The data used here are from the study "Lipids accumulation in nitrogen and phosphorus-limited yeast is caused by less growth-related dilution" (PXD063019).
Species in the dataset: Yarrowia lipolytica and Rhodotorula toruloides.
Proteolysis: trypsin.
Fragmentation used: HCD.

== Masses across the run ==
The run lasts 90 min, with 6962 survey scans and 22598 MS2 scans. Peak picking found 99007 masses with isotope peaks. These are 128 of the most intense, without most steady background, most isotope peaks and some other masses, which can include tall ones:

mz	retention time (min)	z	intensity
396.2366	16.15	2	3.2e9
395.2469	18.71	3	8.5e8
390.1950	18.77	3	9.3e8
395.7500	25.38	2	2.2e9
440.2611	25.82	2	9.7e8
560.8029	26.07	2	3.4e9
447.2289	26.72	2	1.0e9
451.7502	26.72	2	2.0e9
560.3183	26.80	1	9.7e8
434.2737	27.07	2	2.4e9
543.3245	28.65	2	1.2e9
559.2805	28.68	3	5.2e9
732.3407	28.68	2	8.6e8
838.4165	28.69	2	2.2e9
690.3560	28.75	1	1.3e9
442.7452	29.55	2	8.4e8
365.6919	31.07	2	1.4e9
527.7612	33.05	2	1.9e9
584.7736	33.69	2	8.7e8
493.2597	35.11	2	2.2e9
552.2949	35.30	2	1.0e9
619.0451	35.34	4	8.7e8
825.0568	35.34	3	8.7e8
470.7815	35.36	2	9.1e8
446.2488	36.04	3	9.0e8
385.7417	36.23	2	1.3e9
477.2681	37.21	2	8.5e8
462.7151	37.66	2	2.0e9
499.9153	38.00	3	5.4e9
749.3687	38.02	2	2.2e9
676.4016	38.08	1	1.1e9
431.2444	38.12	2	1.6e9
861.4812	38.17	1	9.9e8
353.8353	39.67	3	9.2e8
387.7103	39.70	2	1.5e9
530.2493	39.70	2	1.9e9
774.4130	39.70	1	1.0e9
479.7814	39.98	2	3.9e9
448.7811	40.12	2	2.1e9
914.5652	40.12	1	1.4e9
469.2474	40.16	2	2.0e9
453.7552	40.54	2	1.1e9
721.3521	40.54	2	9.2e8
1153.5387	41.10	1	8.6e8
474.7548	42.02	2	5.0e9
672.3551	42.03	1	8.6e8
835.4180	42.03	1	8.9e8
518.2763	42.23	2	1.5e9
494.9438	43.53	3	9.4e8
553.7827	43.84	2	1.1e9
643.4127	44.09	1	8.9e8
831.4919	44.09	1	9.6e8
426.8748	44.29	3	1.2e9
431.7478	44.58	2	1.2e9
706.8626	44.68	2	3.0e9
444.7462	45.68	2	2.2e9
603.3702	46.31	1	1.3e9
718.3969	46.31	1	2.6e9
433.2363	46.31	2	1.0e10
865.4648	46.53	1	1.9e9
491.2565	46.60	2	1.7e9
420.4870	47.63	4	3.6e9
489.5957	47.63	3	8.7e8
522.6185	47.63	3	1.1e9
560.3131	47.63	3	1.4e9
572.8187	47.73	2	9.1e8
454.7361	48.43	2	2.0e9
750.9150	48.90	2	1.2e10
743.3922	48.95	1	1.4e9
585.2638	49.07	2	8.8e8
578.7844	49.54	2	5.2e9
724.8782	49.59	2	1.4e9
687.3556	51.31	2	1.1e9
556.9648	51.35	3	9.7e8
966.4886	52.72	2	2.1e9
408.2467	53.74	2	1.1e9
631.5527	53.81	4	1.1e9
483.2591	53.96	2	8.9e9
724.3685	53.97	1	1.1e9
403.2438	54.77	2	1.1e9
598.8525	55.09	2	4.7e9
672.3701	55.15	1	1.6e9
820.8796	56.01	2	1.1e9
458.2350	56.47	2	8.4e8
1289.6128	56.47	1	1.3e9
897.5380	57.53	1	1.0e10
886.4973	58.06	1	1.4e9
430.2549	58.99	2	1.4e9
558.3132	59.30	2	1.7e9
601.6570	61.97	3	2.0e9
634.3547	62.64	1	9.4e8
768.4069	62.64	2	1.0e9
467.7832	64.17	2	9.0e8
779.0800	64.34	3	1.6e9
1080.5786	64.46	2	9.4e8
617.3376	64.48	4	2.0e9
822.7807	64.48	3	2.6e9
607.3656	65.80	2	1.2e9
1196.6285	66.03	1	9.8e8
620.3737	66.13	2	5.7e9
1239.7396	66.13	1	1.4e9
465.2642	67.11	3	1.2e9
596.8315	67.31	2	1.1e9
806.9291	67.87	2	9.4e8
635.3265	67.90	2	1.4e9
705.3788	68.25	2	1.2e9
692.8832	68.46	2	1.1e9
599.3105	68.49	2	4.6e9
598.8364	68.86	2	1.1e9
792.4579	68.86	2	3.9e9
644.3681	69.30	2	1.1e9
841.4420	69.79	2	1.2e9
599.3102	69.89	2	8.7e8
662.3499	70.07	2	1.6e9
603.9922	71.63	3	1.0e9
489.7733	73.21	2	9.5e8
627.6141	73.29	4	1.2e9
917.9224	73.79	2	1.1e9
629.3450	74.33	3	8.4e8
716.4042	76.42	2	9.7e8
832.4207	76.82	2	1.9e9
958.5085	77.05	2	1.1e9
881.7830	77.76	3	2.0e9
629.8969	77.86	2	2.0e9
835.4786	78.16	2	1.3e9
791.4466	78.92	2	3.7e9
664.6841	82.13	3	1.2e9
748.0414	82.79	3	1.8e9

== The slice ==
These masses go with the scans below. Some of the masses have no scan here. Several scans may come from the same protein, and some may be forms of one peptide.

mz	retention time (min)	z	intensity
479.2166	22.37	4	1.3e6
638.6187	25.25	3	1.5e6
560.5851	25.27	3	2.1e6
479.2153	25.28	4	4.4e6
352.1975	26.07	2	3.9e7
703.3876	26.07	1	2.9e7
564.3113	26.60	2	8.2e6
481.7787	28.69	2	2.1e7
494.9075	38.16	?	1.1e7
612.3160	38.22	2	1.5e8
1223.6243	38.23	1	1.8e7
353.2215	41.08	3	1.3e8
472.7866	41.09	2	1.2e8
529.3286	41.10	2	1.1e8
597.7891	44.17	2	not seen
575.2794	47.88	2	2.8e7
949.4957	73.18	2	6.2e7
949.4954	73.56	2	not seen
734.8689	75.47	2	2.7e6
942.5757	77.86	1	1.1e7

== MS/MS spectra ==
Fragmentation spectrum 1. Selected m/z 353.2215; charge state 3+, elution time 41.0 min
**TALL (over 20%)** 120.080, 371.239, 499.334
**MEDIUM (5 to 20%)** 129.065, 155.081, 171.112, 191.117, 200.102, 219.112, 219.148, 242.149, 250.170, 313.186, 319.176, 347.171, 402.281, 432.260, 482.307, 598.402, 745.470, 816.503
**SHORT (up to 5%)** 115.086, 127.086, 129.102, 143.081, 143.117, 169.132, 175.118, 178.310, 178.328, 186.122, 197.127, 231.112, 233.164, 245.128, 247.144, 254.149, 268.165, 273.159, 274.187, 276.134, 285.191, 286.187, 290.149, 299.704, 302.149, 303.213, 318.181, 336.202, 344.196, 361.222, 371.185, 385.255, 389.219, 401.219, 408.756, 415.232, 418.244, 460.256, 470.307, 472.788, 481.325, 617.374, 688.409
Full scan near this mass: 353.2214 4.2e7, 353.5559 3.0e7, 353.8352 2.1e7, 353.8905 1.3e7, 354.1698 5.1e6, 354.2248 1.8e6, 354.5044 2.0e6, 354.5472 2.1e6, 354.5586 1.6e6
Best match: LGAAFVPVRK, weak, 50%; else IGAAFVPVRK, weak, 50%
From: adenine phosphoribosyltransferase (Rt10032_c06g2933, A0A511KG62)
Peak annotations for the first candidate:
499.334  y4
120.080  imm(F)
598.402  y5
200.102  GAA internal
250.170  y4 2+
745.470  y6
242.149  b3
402.281  y3
347.171  GAAF internal
191.117  AF-CO internal
171.112  b2
313.186  b4
482.307  y4-NH3
432.260  a5
219.148  FV-CO internal
219.112  AF internal
816.503  y7
129.065  GA internal
344.196  FVP internal
285.191  a4
415.232  AFVP internal
197.127  VP internal
303.213  y2
290.149  AAF internal
286.187  y2-NH3
143.117  a2
169.132  VP-CO internal
408.756  y7 2+
460.256  b5
318.181  AFV internal
389.219  AAFV internal
481.325  y4-H2O
115.086  AA-CO internal
385.255  y3-NH3
299.704  y5 2+
129.102  y1-H2O
247.144  FV internal
472.788  y9 2+
143.081  AA internal

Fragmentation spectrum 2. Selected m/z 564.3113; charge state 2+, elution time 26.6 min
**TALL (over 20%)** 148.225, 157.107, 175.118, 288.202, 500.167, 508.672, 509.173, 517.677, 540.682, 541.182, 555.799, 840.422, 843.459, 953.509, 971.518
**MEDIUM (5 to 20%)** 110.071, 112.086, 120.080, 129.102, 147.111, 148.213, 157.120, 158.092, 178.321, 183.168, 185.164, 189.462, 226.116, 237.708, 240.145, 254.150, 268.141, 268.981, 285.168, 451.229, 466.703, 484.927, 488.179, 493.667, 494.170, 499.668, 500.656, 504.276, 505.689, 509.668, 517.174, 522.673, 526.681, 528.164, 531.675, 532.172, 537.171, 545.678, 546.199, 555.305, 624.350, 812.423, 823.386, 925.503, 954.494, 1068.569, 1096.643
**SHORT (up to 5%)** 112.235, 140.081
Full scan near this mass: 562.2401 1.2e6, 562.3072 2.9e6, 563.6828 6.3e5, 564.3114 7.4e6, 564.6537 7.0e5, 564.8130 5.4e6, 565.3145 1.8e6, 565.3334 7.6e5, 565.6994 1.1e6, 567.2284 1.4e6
Best match: RQPIESELR, very strong, 99%
From: Nuclear export factor (FGENESH: predicted gene_11.218, A0A0K3CRS4)
Peak annotations:
840.422  b7
288.202  y2
555.799  prec-NH3 2+
175.118  y1
843.459  y7
971.518  y8
157.107  y1-H2O
953.509  b8
624.350  b5
504.276  y4
812.423  a7
823.386  b7-NH3
285.168  b2
954.494  y8-NH3
158.092  y1-NH3
555.305  prec-H2O 2+
268.141  b2-NH3
112.086  imm(R-NH3)

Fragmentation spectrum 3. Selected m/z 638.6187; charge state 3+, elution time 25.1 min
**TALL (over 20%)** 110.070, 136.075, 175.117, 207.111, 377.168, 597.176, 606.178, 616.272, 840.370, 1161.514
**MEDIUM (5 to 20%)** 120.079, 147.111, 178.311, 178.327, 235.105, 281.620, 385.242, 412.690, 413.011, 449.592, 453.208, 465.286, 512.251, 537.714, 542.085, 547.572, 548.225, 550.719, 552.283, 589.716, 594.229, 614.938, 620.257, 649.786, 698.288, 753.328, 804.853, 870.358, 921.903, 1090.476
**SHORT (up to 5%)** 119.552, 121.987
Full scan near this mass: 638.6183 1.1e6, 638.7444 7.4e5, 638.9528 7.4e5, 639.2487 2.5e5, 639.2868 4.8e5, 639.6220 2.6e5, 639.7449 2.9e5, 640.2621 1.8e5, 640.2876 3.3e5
Best match: AYAGRPEESEAHYYDR, very strong, 99%
From: Uncharacterized protein (AAT19DRAFT_16243, A0A2T0A677)
Peak annotations:
840.370  y14 2+
136.075  imm(Y)
207.111  a2
1161.514  b11
616.272  y4
175.117  y1
377.168  y5 2+
110.070  imm(H)
649.786  b12 2+
804.853  y13 2+
753.328  y5
1090.476  b10
921.903  y15 2+
614.938  y15 3+
870.358  b15 2+
235.105  b2
453.208  y3
698.288  y11 2+
412.690  y6 2+

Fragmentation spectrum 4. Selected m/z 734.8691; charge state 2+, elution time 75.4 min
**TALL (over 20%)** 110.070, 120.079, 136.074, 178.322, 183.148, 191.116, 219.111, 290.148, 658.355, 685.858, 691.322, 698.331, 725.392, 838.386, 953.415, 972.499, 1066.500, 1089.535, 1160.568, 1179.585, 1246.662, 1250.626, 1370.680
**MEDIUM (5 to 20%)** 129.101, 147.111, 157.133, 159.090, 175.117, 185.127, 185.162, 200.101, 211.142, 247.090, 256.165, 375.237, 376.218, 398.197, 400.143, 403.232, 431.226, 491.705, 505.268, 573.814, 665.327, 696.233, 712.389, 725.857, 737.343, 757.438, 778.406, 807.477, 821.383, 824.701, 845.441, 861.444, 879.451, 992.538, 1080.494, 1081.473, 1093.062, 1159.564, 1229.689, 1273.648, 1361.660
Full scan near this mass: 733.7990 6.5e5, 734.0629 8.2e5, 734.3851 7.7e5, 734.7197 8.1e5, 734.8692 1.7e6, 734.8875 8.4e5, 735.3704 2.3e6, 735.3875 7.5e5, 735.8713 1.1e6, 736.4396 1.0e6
Best match: FAALLDFGEETQK, very strong, 99%
From: B-related factor 1 (FGENESH: predicted gene_2.258, A0A0K3C8N2)
Peak annotations:
953.415  y8
1066.500  y9
290.148  b3
219.111  b2
120.079  imm(F)
1250.626  y11
1179.585  y10
838.386  y7
691.322  y6
191.116  a2
375.237  a4
147.111  y1
403.232  b4
778.406  b7
185.127  AL internal
725.857  prec-H2O 2+
376.218  y3
129.101  y1-H2O
157.133  AL-CO internal
256.165  AAL internal

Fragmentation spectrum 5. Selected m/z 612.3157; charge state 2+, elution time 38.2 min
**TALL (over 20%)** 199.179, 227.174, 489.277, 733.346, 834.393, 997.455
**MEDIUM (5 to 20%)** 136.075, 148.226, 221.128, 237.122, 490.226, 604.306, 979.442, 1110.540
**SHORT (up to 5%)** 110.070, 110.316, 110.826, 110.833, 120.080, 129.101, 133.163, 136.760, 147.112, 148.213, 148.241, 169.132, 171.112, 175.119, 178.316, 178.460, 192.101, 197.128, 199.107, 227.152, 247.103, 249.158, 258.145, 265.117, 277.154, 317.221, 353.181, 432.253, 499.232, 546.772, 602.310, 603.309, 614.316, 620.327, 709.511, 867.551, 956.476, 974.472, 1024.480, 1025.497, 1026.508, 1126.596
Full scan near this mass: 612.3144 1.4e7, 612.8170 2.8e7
Best match: ILYTEDGTGVR, very strong, 99%
From: electron-transferring-flavoprotein dehydrogenase (FGENESH: predicted gene_12.135, A0A0K3CKC2)
Peak annotations:
997.455  y9
834.393  y8
199.179  a2
227.174  b2
733.346  y7
489.277  y5
136.075  imm(Y)
604.306  y6
1110.540  y10
490.226  y9-H2O 2+
979.442  y9-H2O
237.122  YT-CO internal
546.772  y10-H2O 2+
265.117  YT internal
175.119  y1
603.309  prec-H2O 2+
499.232  y9 2+
432.253  y4
249.158  LY-CO internal
277.154  LY internal
258.145  TGV internal
620.327  b5

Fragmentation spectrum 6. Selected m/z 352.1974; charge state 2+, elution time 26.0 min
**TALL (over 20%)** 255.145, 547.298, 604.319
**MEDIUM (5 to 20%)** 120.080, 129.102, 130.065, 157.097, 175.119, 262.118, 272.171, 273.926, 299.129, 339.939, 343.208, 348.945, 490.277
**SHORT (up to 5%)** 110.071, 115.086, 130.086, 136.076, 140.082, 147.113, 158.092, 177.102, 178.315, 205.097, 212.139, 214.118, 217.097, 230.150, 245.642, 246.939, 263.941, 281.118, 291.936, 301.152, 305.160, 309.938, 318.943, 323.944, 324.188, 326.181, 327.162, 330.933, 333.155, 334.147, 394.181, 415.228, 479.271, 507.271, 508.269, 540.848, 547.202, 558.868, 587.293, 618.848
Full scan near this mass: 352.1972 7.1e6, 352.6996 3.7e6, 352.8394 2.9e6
Best match: VGGFAPR, very strong, 99%
From: BY PROTMAP: gi|647395273|emb|CDR36563.1| RHTO0S02e03840g1_1 [Rhodosporidium toruloides] (FGENESH: predicted gene_8.389, A0A0K3CI80)
Peak annotations:
604.319  y6
547.298  y5
255.145  y2-NH3
343.208  y3
157.097  b2
272.171  y2
120.080  imm(F)
490.277  y4
129.102  a2
262.118  GGF internal
175.119  y1
177.102  GF-CO internal
326.181  y3-NH3
214.118  b3
158.092  y1-NH3
587.293  y6-NH3
205.097  GF internal
333.155  GGFA internal
245.642  y4 2+

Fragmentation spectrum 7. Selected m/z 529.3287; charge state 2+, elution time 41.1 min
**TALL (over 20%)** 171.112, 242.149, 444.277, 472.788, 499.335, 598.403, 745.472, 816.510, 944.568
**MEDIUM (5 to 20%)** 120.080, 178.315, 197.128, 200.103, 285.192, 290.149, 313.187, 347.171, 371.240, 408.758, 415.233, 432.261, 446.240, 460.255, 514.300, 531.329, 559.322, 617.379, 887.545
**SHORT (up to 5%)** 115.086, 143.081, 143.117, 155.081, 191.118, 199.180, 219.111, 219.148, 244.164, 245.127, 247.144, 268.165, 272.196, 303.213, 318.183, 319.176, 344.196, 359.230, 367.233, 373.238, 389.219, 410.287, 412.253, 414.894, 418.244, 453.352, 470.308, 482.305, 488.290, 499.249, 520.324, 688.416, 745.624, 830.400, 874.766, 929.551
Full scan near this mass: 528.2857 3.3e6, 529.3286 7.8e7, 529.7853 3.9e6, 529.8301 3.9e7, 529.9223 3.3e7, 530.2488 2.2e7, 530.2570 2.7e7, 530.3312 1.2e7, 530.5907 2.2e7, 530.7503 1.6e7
Best match: LGAAFVPVRK, weak, 50%; else IGAAFVPVRK, weak, 50%
From: adenine phosphoribosyltransferase (Rt10032_c06g2933, A0A511KG62)
Peak annotations for the first candidate:
499.335  y4
745.472  y6
598.403  y5
816.510  y7
242.149  b3
171.112  b2
944.568  y9
444.277  y8 2+
472.788  y9 2+
285.192  a4
313.187  b4
887.545  y8
408.758  y7 2+
460.255  b5
432.261  a5
347.171  GAAF internal
290.149  AAF internal
531.329  a6
200.103  GAA internal
197.128  VP internal
415.233  AFVP internal
559.322  b6
120.080  imm(F)
520.324  prec-H2O 2+
219.111  AF internal
344.196  FVP internal
373.238  y6 2+
143.117  a2
482.305  y4-NH3
219.148  FV-CO internal
191.118  AF-CO internal
115.086  AA-CO internal
303.213  y2
247.144  FV internal
318.183  AFV internal
389.219  AAFV internal
143.081  AA internal

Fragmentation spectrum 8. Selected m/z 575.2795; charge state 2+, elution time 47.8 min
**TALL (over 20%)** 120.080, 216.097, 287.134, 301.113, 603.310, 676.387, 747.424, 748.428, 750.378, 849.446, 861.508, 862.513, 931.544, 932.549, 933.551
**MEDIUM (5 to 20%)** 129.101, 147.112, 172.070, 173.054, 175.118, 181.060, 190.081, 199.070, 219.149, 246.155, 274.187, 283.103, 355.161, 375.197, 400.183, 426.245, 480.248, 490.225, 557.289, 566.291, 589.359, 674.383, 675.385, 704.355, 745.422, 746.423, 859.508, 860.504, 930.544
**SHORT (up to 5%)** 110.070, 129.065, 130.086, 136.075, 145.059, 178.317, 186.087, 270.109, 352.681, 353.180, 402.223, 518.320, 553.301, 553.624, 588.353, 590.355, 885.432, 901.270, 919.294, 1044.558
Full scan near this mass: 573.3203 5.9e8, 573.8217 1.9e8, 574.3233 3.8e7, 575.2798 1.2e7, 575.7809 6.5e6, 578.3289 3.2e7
Best match: DGQVFLDEAR, very strong, 99%
From: Lysophospholipase (FGENESH: predicted gene_5.359, A0A0K3CDG8)
Peak annotations:
750.378  y6
849.446  y7
301.113  b3
603.310  y5
120.080  imm(F)
490.225  y4
283.103  b3-H2O
375.197  y3
173.054  b2
175.118  y1
400.183  b4
246.155  y2
480.248  y8-H2O 2+
145.059  a2

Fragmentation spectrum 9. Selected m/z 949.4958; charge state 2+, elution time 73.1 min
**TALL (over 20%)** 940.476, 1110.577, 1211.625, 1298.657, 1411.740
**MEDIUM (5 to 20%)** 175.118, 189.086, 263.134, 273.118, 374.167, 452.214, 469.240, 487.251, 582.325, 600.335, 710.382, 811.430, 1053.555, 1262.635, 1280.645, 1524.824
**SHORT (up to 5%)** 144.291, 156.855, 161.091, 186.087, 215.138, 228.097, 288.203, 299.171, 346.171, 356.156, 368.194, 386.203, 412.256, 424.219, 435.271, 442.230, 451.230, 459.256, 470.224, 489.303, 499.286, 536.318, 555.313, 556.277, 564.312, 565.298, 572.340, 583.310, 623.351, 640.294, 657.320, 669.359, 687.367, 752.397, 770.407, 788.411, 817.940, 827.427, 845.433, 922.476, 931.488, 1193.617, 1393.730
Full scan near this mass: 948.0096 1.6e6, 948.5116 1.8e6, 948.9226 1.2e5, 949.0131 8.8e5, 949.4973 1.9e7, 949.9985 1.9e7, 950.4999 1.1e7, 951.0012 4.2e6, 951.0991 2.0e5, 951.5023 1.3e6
Best match: TSGQLLSTGLETSSTFIR, very strong, 99%
From: Arf-GAP domain-containing protein (AAT19DRAFT_12523, A0A2T0AGI7)
Peak annotations:
1298.657  y12
1411.740  y13
1110.577  y10
1211.625  y11
940.476  y8
1524.824  y14
487.251  b5
811.430  y7
374.167  b4
600.335  b6
582.325  b6-H2O
1053.555  y9
469.240  b5-H2O
710.382  y6
189.086  b2
273.118  SGQ internal
1280.645  y12-H2O
175.118  y1
572.340  a6
299.171  GQL internal
459.256  a5
386.203  SGQL internal
623.351  y5
470.224  b5-NH3
536.318  y4
186.087  GQ internal
435.271  y3
356.156  b4-H2O
1393.730  y13-H2O
687.367  b7
583.310  b6-NH3
228.097  b3-H2O
288.203  y2
1193.617  y11-H2O
161.091  a2
770.407  b8-H2O
346.171  a4
788.411  b8
827.427  b9-H2O
817.940  y15-H2O 2+
669.359  b7-H2O
845.433  b9
412.256  GQLL internal

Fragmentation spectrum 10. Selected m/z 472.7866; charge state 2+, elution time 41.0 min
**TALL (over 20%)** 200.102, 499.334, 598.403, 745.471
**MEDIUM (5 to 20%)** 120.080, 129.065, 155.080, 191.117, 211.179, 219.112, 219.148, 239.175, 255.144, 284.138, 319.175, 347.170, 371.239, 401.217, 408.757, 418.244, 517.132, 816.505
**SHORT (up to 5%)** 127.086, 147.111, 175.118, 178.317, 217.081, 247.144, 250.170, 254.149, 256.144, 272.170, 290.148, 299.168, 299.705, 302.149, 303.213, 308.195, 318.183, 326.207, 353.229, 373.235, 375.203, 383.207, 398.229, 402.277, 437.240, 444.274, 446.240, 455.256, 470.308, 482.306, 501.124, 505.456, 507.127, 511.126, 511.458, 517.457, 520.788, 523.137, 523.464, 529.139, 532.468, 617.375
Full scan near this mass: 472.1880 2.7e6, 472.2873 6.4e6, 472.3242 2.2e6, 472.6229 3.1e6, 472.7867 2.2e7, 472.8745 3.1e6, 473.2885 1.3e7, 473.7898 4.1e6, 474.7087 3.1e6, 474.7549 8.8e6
Best match: GAAFVPVRK, very strong, 99%
From: adenine phosphoribosyltransferase (Rt10032_c06g2933, A0A511KG62)
Peak annotations:
499.334  y4
598.403  y5
745.471  y6
200.102  b3
347.170  b4
816.505  y7
319.175  a4
120.080  imm(F)
408.757  y7 2+
219.112  AF internal
129.065  b2
418.244  a5
191.117  AF-CO internal
219.148  FV-CO internal
250.170  y4 2+
446.240  b5
373.235  y6 2+
299.705  y5 2+
353.229  PVR internal
247.144  FV internal
444.274  y8 2+
303.213  y2
482.306  y4-NH3
290.148  AAF internal
147.111  y1
402.277  y3

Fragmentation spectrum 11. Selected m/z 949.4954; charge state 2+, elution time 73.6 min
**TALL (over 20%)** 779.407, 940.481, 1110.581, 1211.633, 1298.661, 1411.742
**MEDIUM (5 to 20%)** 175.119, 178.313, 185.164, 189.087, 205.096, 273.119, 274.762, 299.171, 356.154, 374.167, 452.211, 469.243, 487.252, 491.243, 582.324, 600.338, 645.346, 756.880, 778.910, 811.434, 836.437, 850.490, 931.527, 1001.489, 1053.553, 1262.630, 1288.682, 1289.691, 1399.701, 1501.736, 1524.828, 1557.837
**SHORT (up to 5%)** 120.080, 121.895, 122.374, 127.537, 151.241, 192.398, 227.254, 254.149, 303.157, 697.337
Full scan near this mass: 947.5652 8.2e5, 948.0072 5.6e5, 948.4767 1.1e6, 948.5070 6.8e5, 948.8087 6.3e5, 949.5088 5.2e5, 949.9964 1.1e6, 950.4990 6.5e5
Same precursor as scan 9 and at about the same time. The peaks in common include scan 9's y7, y8, y9, y10, y11, y12, y13 and y14.
Best match: TSGQLLSTGLETSSTFIR, very strong, 99%
From: Arf-GAP domain-containing protein (AAT19DRAFT_12523, A0A2T0AGI7)
Peak annotations:
1298.661  y12
1411.742  y13
1110.581  y10
940.481  y8
1211.633  y11
811.434  y7
600.338  b6
1524.828  y14
374.167  b4
487.252  b5
175.119  y1
582.324  b6-H2O
273.119  SGQ internal
469.243  b5-H2O
299.171  GQL internal
189.087  b2
1053.553  y9
356.154  b4-H2O
120.080  imm(F)

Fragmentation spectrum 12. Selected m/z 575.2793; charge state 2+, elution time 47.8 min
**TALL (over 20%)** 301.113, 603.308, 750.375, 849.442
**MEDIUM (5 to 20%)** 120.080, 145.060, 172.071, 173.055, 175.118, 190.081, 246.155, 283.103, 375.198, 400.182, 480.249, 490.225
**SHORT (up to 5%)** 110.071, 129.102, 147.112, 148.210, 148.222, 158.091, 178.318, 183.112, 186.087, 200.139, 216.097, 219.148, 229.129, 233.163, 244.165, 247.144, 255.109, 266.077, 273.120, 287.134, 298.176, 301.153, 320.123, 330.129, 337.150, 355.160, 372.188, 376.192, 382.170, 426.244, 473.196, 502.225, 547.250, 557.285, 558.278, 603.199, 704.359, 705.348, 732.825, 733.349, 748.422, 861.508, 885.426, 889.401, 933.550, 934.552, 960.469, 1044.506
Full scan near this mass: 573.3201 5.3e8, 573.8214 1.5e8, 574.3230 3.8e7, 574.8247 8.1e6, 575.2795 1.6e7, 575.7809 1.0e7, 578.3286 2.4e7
Same precursor as scan 8 and at about the same time. The peaks in common include that scan's b4, y1, y2, y3, y4, y5, y6 and y7.
Best match: DGQVFLDEAR, very strong, 99%
From: Lysophospholipase (FGENESH: predicted gene_5.359, A0A0K3CDG8)
Peak annotations:
750.375  y6
849.442  y7
301.113  b3
603.308  y5
490.225  y4
283.103  b3-H2O
173.055  b2
375.198  y3
246.155  y2
400.182  b4
120.080  imm(F)
480.249  y8-H2O 2+
175.118  y1
145.060  a2
186.087  GQ internal
219.148  VF-CO internal
382.170  b4-H2O
372.188  a4
733.349  y6-NH3
547.250  b5
229.129  y2-NH3
960.469  y8-NH3
273.120  a3
247.144  VF internal
473.196  y4-NH3
158.091  y1-NH3

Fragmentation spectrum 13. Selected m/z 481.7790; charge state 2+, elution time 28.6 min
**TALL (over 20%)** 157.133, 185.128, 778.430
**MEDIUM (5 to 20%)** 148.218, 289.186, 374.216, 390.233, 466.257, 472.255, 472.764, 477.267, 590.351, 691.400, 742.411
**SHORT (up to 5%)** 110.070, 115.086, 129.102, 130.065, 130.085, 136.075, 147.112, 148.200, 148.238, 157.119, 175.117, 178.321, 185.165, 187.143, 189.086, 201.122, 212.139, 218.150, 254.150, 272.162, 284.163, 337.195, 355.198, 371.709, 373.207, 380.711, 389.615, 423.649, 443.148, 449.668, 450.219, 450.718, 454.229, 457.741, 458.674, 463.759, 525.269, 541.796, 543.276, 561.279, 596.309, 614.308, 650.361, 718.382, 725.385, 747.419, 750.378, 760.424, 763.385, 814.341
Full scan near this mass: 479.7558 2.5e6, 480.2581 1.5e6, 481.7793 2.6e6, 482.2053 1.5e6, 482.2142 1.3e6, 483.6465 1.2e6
Best match: AISTLSTAAK, weak, 50%; else AISTISTAAK, weak, 50%
From: Arf-GAP domain-containing protein (AAT19DRAFT_12523, A0A2T0AGI7)
Peak annotations for the first candidate:
778.430  y8
157.133  a2
185.128  b2
477.267  y5
590.351  y6
691.400  y7
390.233  y4
289.186  y3
147.112  y1
129.102  y1-H2O
355.198  b4-H2O
130.085  y1-NH3
760.424  y8-H2O
272.162  b3
380.711  y8-H2O 2+
189.086  ST internal
201.122  y2-NH3
337.195  y7-H2O 2+
254.150  b3-H2O
373.207  b4
218.150  y2

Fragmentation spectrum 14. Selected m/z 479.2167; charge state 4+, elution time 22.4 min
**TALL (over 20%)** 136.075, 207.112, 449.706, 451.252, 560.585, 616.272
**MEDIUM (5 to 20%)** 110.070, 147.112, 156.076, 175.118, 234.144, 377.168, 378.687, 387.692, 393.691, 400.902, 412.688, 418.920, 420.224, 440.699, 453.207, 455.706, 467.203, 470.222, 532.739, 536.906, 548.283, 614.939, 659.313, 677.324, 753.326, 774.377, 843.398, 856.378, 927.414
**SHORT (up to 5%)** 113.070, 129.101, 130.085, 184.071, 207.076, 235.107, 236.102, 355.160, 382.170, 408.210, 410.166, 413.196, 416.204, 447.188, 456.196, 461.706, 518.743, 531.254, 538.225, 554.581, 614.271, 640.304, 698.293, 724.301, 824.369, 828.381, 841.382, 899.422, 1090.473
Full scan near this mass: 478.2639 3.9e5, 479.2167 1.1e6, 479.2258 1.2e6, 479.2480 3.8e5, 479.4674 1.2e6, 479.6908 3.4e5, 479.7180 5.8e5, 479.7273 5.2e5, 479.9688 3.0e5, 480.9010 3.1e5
The same neutral mass as scan 3, at another charge, but 3 min earlier. The peaks in common include scan 3's y1, y3, y4, y5, y5 2+, y6 2+, y11 2+ and y15 3+.
Best match: AYAGRPEESEAHYYDR, very strong, 99%
From: Uncharacterized protein (AAT19DRAFT_16243, A0A2T0A677)
Peak annotations:
560.585  y14 3+
136.075  imm(Y)
207.112  a2
616.272  y4
614.939  y15 3+
110.070  imm(H)
377.168  y5 2+
753.326  y5
536.906  y13 3+
175.118  y1
453.207  y3
412.688  y6 2+
235.107  b2
698.293  y11 2+
824.369  y6
1090.473  b10

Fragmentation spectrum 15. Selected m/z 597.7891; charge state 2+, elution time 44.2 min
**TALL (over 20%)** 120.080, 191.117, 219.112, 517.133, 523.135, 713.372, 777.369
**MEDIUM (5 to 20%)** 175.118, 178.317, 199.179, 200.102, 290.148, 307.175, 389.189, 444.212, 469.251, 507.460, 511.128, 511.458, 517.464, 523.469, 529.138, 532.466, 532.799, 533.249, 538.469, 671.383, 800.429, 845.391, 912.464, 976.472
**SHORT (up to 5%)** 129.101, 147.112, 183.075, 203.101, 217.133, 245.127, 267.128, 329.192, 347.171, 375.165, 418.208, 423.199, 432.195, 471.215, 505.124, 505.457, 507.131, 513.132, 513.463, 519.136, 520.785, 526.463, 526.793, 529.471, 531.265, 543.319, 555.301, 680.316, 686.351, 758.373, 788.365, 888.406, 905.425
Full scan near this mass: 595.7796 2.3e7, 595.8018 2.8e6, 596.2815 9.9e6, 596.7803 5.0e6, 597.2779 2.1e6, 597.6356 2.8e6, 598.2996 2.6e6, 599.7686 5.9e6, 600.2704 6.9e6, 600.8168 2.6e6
Best match: AFAQPFPM[+15.9949]NR, very strong, 99%
From: BY PROTMAP: gi|647395273|emb|CDR36563.1| RHTO0S02e03840g1_1 [Rhodosporidium toruloides] (FGENESH: predicted gene_8.389, A0A0K3CI80)
Peak annotations:
777.369  y6
713.372  y6-CH4SO
191.117  a2
219.112  b2
120.080  imm(F)
533.249  y4
290.148  b3
200.102  AQ internal
389.189  y6 2+
175.118  y1
976.472  y8
912.464  y8-CH4SO
469.251  y4-CH4SO
245.127  PF internal
905.425  y7
217.133  PF-CO internal
888.406  b8-H2O
680.316  y5
347.171  FAQ internal
418.208  b4

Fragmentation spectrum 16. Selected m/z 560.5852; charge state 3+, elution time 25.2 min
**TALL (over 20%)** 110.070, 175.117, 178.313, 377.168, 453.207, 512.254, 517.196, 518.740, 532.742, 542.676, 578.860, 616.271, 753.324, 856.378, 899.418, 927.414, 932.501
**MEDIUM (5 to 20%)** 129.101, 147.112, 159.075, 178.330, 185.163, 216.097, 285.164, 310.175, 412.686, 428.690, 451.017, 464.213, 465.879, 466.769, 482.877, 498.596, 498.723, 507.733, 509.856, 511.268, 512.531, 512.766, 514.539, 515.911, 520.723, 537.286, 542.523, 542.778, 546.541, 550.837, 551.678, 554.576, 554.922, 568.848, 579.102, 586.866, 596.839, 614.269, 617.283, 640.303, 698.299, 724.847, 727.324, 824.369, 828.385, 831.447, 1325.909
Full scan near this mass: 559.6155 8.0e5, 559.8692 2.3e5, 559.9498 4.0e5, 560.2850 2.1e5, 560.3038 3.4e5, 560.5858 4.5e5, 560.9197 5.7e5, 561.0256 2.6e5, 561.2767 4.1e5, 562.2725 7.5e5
Compared with scan 3, the neutral mass is about 234.10 Da lighter. The two peak together, so the shorter may have broken off the longer in the ion source. Shared peaks include scan 3's y1, y3, y4, y5, y5 2+, y6 2+ and y11 2+. Moved by the same mass, divided by the ion's charge: scan 3's b10 to 856.378 (b8 here), b11 to 927.414 (b9 here), b12 2+ to 532.742 (b10 2+ here).
Best match: AGRPEESEAHYYDR, very strong, 99%
From: Uncharacterized protein (AAT19DRAFT_16243, A0A2T0A677)
Peak annotations:
616.271  y4
927.414  b9
110.070  imm(H)
753.324  y5
856.378  b8
377.168  y5 2+
175.117  y1
899.418  a9
532.742  b10 2+
453.207  y3
412.686  y6 2+
554.576  prec-H2O 3+
698.299  y11 2+
727.324  b7
828.385  a8
614.269  b11 2+
640.303  b6
824.369  y6
520.723  y8 2+
428.690  b8 2+
511.268  b5
285.164  b3
464.213  b9 2+

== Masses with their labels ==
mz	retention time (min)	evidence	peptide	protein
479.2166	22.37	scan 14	AYAGRPEESEAHYYDR	Uncharacterized protein (A0A2T0A677)
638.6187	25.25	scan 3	AYAGRPEESEAHYYDR	Uncharacterized protein (A0A2T0A677)
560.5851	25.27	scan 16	AGRPEESEAHYYDR	Uncharacterized protein (A0A2T0A677)
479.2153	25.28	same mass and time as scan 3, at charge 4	AYAGRPEESEAHYYDR	Uncharacterized protein (A0A2T0A677)
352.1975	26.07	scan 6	VGGFAPR	BY PROTMAP: gi|647395273|emb|CDR36563.1| RHTO0S02e03840g1_1 [Rhodosporidium toruloides] (A0A0K3CI80)
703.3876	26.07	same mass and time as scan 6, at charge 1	VGGFAPR	BY PROTMAP: gi|647395273|emb|CDR36563.1| RHTO0S02e03840g1_1 [Rhodosporidium toruloides] (A0A0K3CI80)
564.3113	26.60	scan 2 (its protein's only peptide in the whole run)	RQPIESELR	Nuclear export factor (A0A0K3CRS4) (rests on one peptide)
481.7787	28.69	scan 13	AISTLSTAAK (I or L uncertain)	Arf-GAP domain-containing protein (A0A2T0AGI7)
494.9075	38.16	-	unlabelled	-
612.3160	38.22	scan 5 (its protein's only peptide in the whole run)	ILYTEDGTGVR	electron-transferring-flavoprotein dehydrogenase (A0A0K3CKC2) (rests on one peptide)
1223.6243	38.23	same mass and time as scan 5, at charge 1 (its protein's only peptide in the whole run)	ILYTEDGTGVR	electron-transferring-flavoprotein dehydrogenase (A0A0K3CKC2) (rests on one peptide)
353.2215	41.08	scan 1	LGAAFVPVRK (I or L uncertain)	adenine phosphoribosyltransferase (A0A511KG62)
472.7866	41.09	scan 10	GAAFVPVRK	adenine phosphoribosyltransferase (A0A511KG62)
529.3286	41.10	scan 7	LGAAFVPVRK (I or L uncertain)	adenine phosphoribosyltransferase (A0A511KG62)
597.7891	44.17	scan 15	AFAQPFPM[+15.9949]NR	BY PROTMAP: gi|647395273|emb|CDR36563.1| RHTO0S02e03840g1_1 [Rhodosporidium toruloides] (A0A0K3CI80)
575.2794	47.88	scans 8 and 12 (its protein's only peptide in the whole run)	DGQVFLDEAR	Lysophospholipase (A0A0K3CDG8) (rests on one peptide)
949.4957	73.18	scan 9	TSGQLLSTGLETSSTFIR	Arf-GAP domain-containing protein (A0A2T0AGI7)
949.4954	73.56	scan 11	TSGQLLSTGLETSSTFIR	Arf-GAP domain-containing protein (A0A2T0AGI7)
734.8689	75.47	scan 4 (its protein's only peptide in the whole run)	FAALLDFGEETQK	B-related factor 1 (A0A0K3C8N2) (rests on one peptide)
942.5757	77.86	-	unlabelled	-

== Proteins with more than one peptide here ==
- Scans 1, 7 and 10: 2 peptides of adenine phosphoribosyltransferase (Rt10032_c06g2933, A0A511KG62). These scans cover residues 95-104 of its 195 residues.
- Scans 3, 14 and 16: 2 peptides of Uncharacterized protein (AAT19DRAFT_16243, A0A2T0A677). These scans cover residues 92-107 of its 580 residues.
- Scans 6 and 15: 2 peptides of BY PROTMAP: gi|647395273|emb|CDR36563.1| RHTO0S02e03840g1_1 [Rhodosporidium toruloides] (FGENESH: predicted gene_8.389, A0A0K3CI80). These scans cover residues 2-11 and 129-135 of its 214 residues.
- Scans 9, 11 and 13: 2 peptides of Arf-GAP domain-containing protein (AAT19DRAFT_12523, A0A2T0AGI7). These scans cover residues 289-316 of its 457 residues.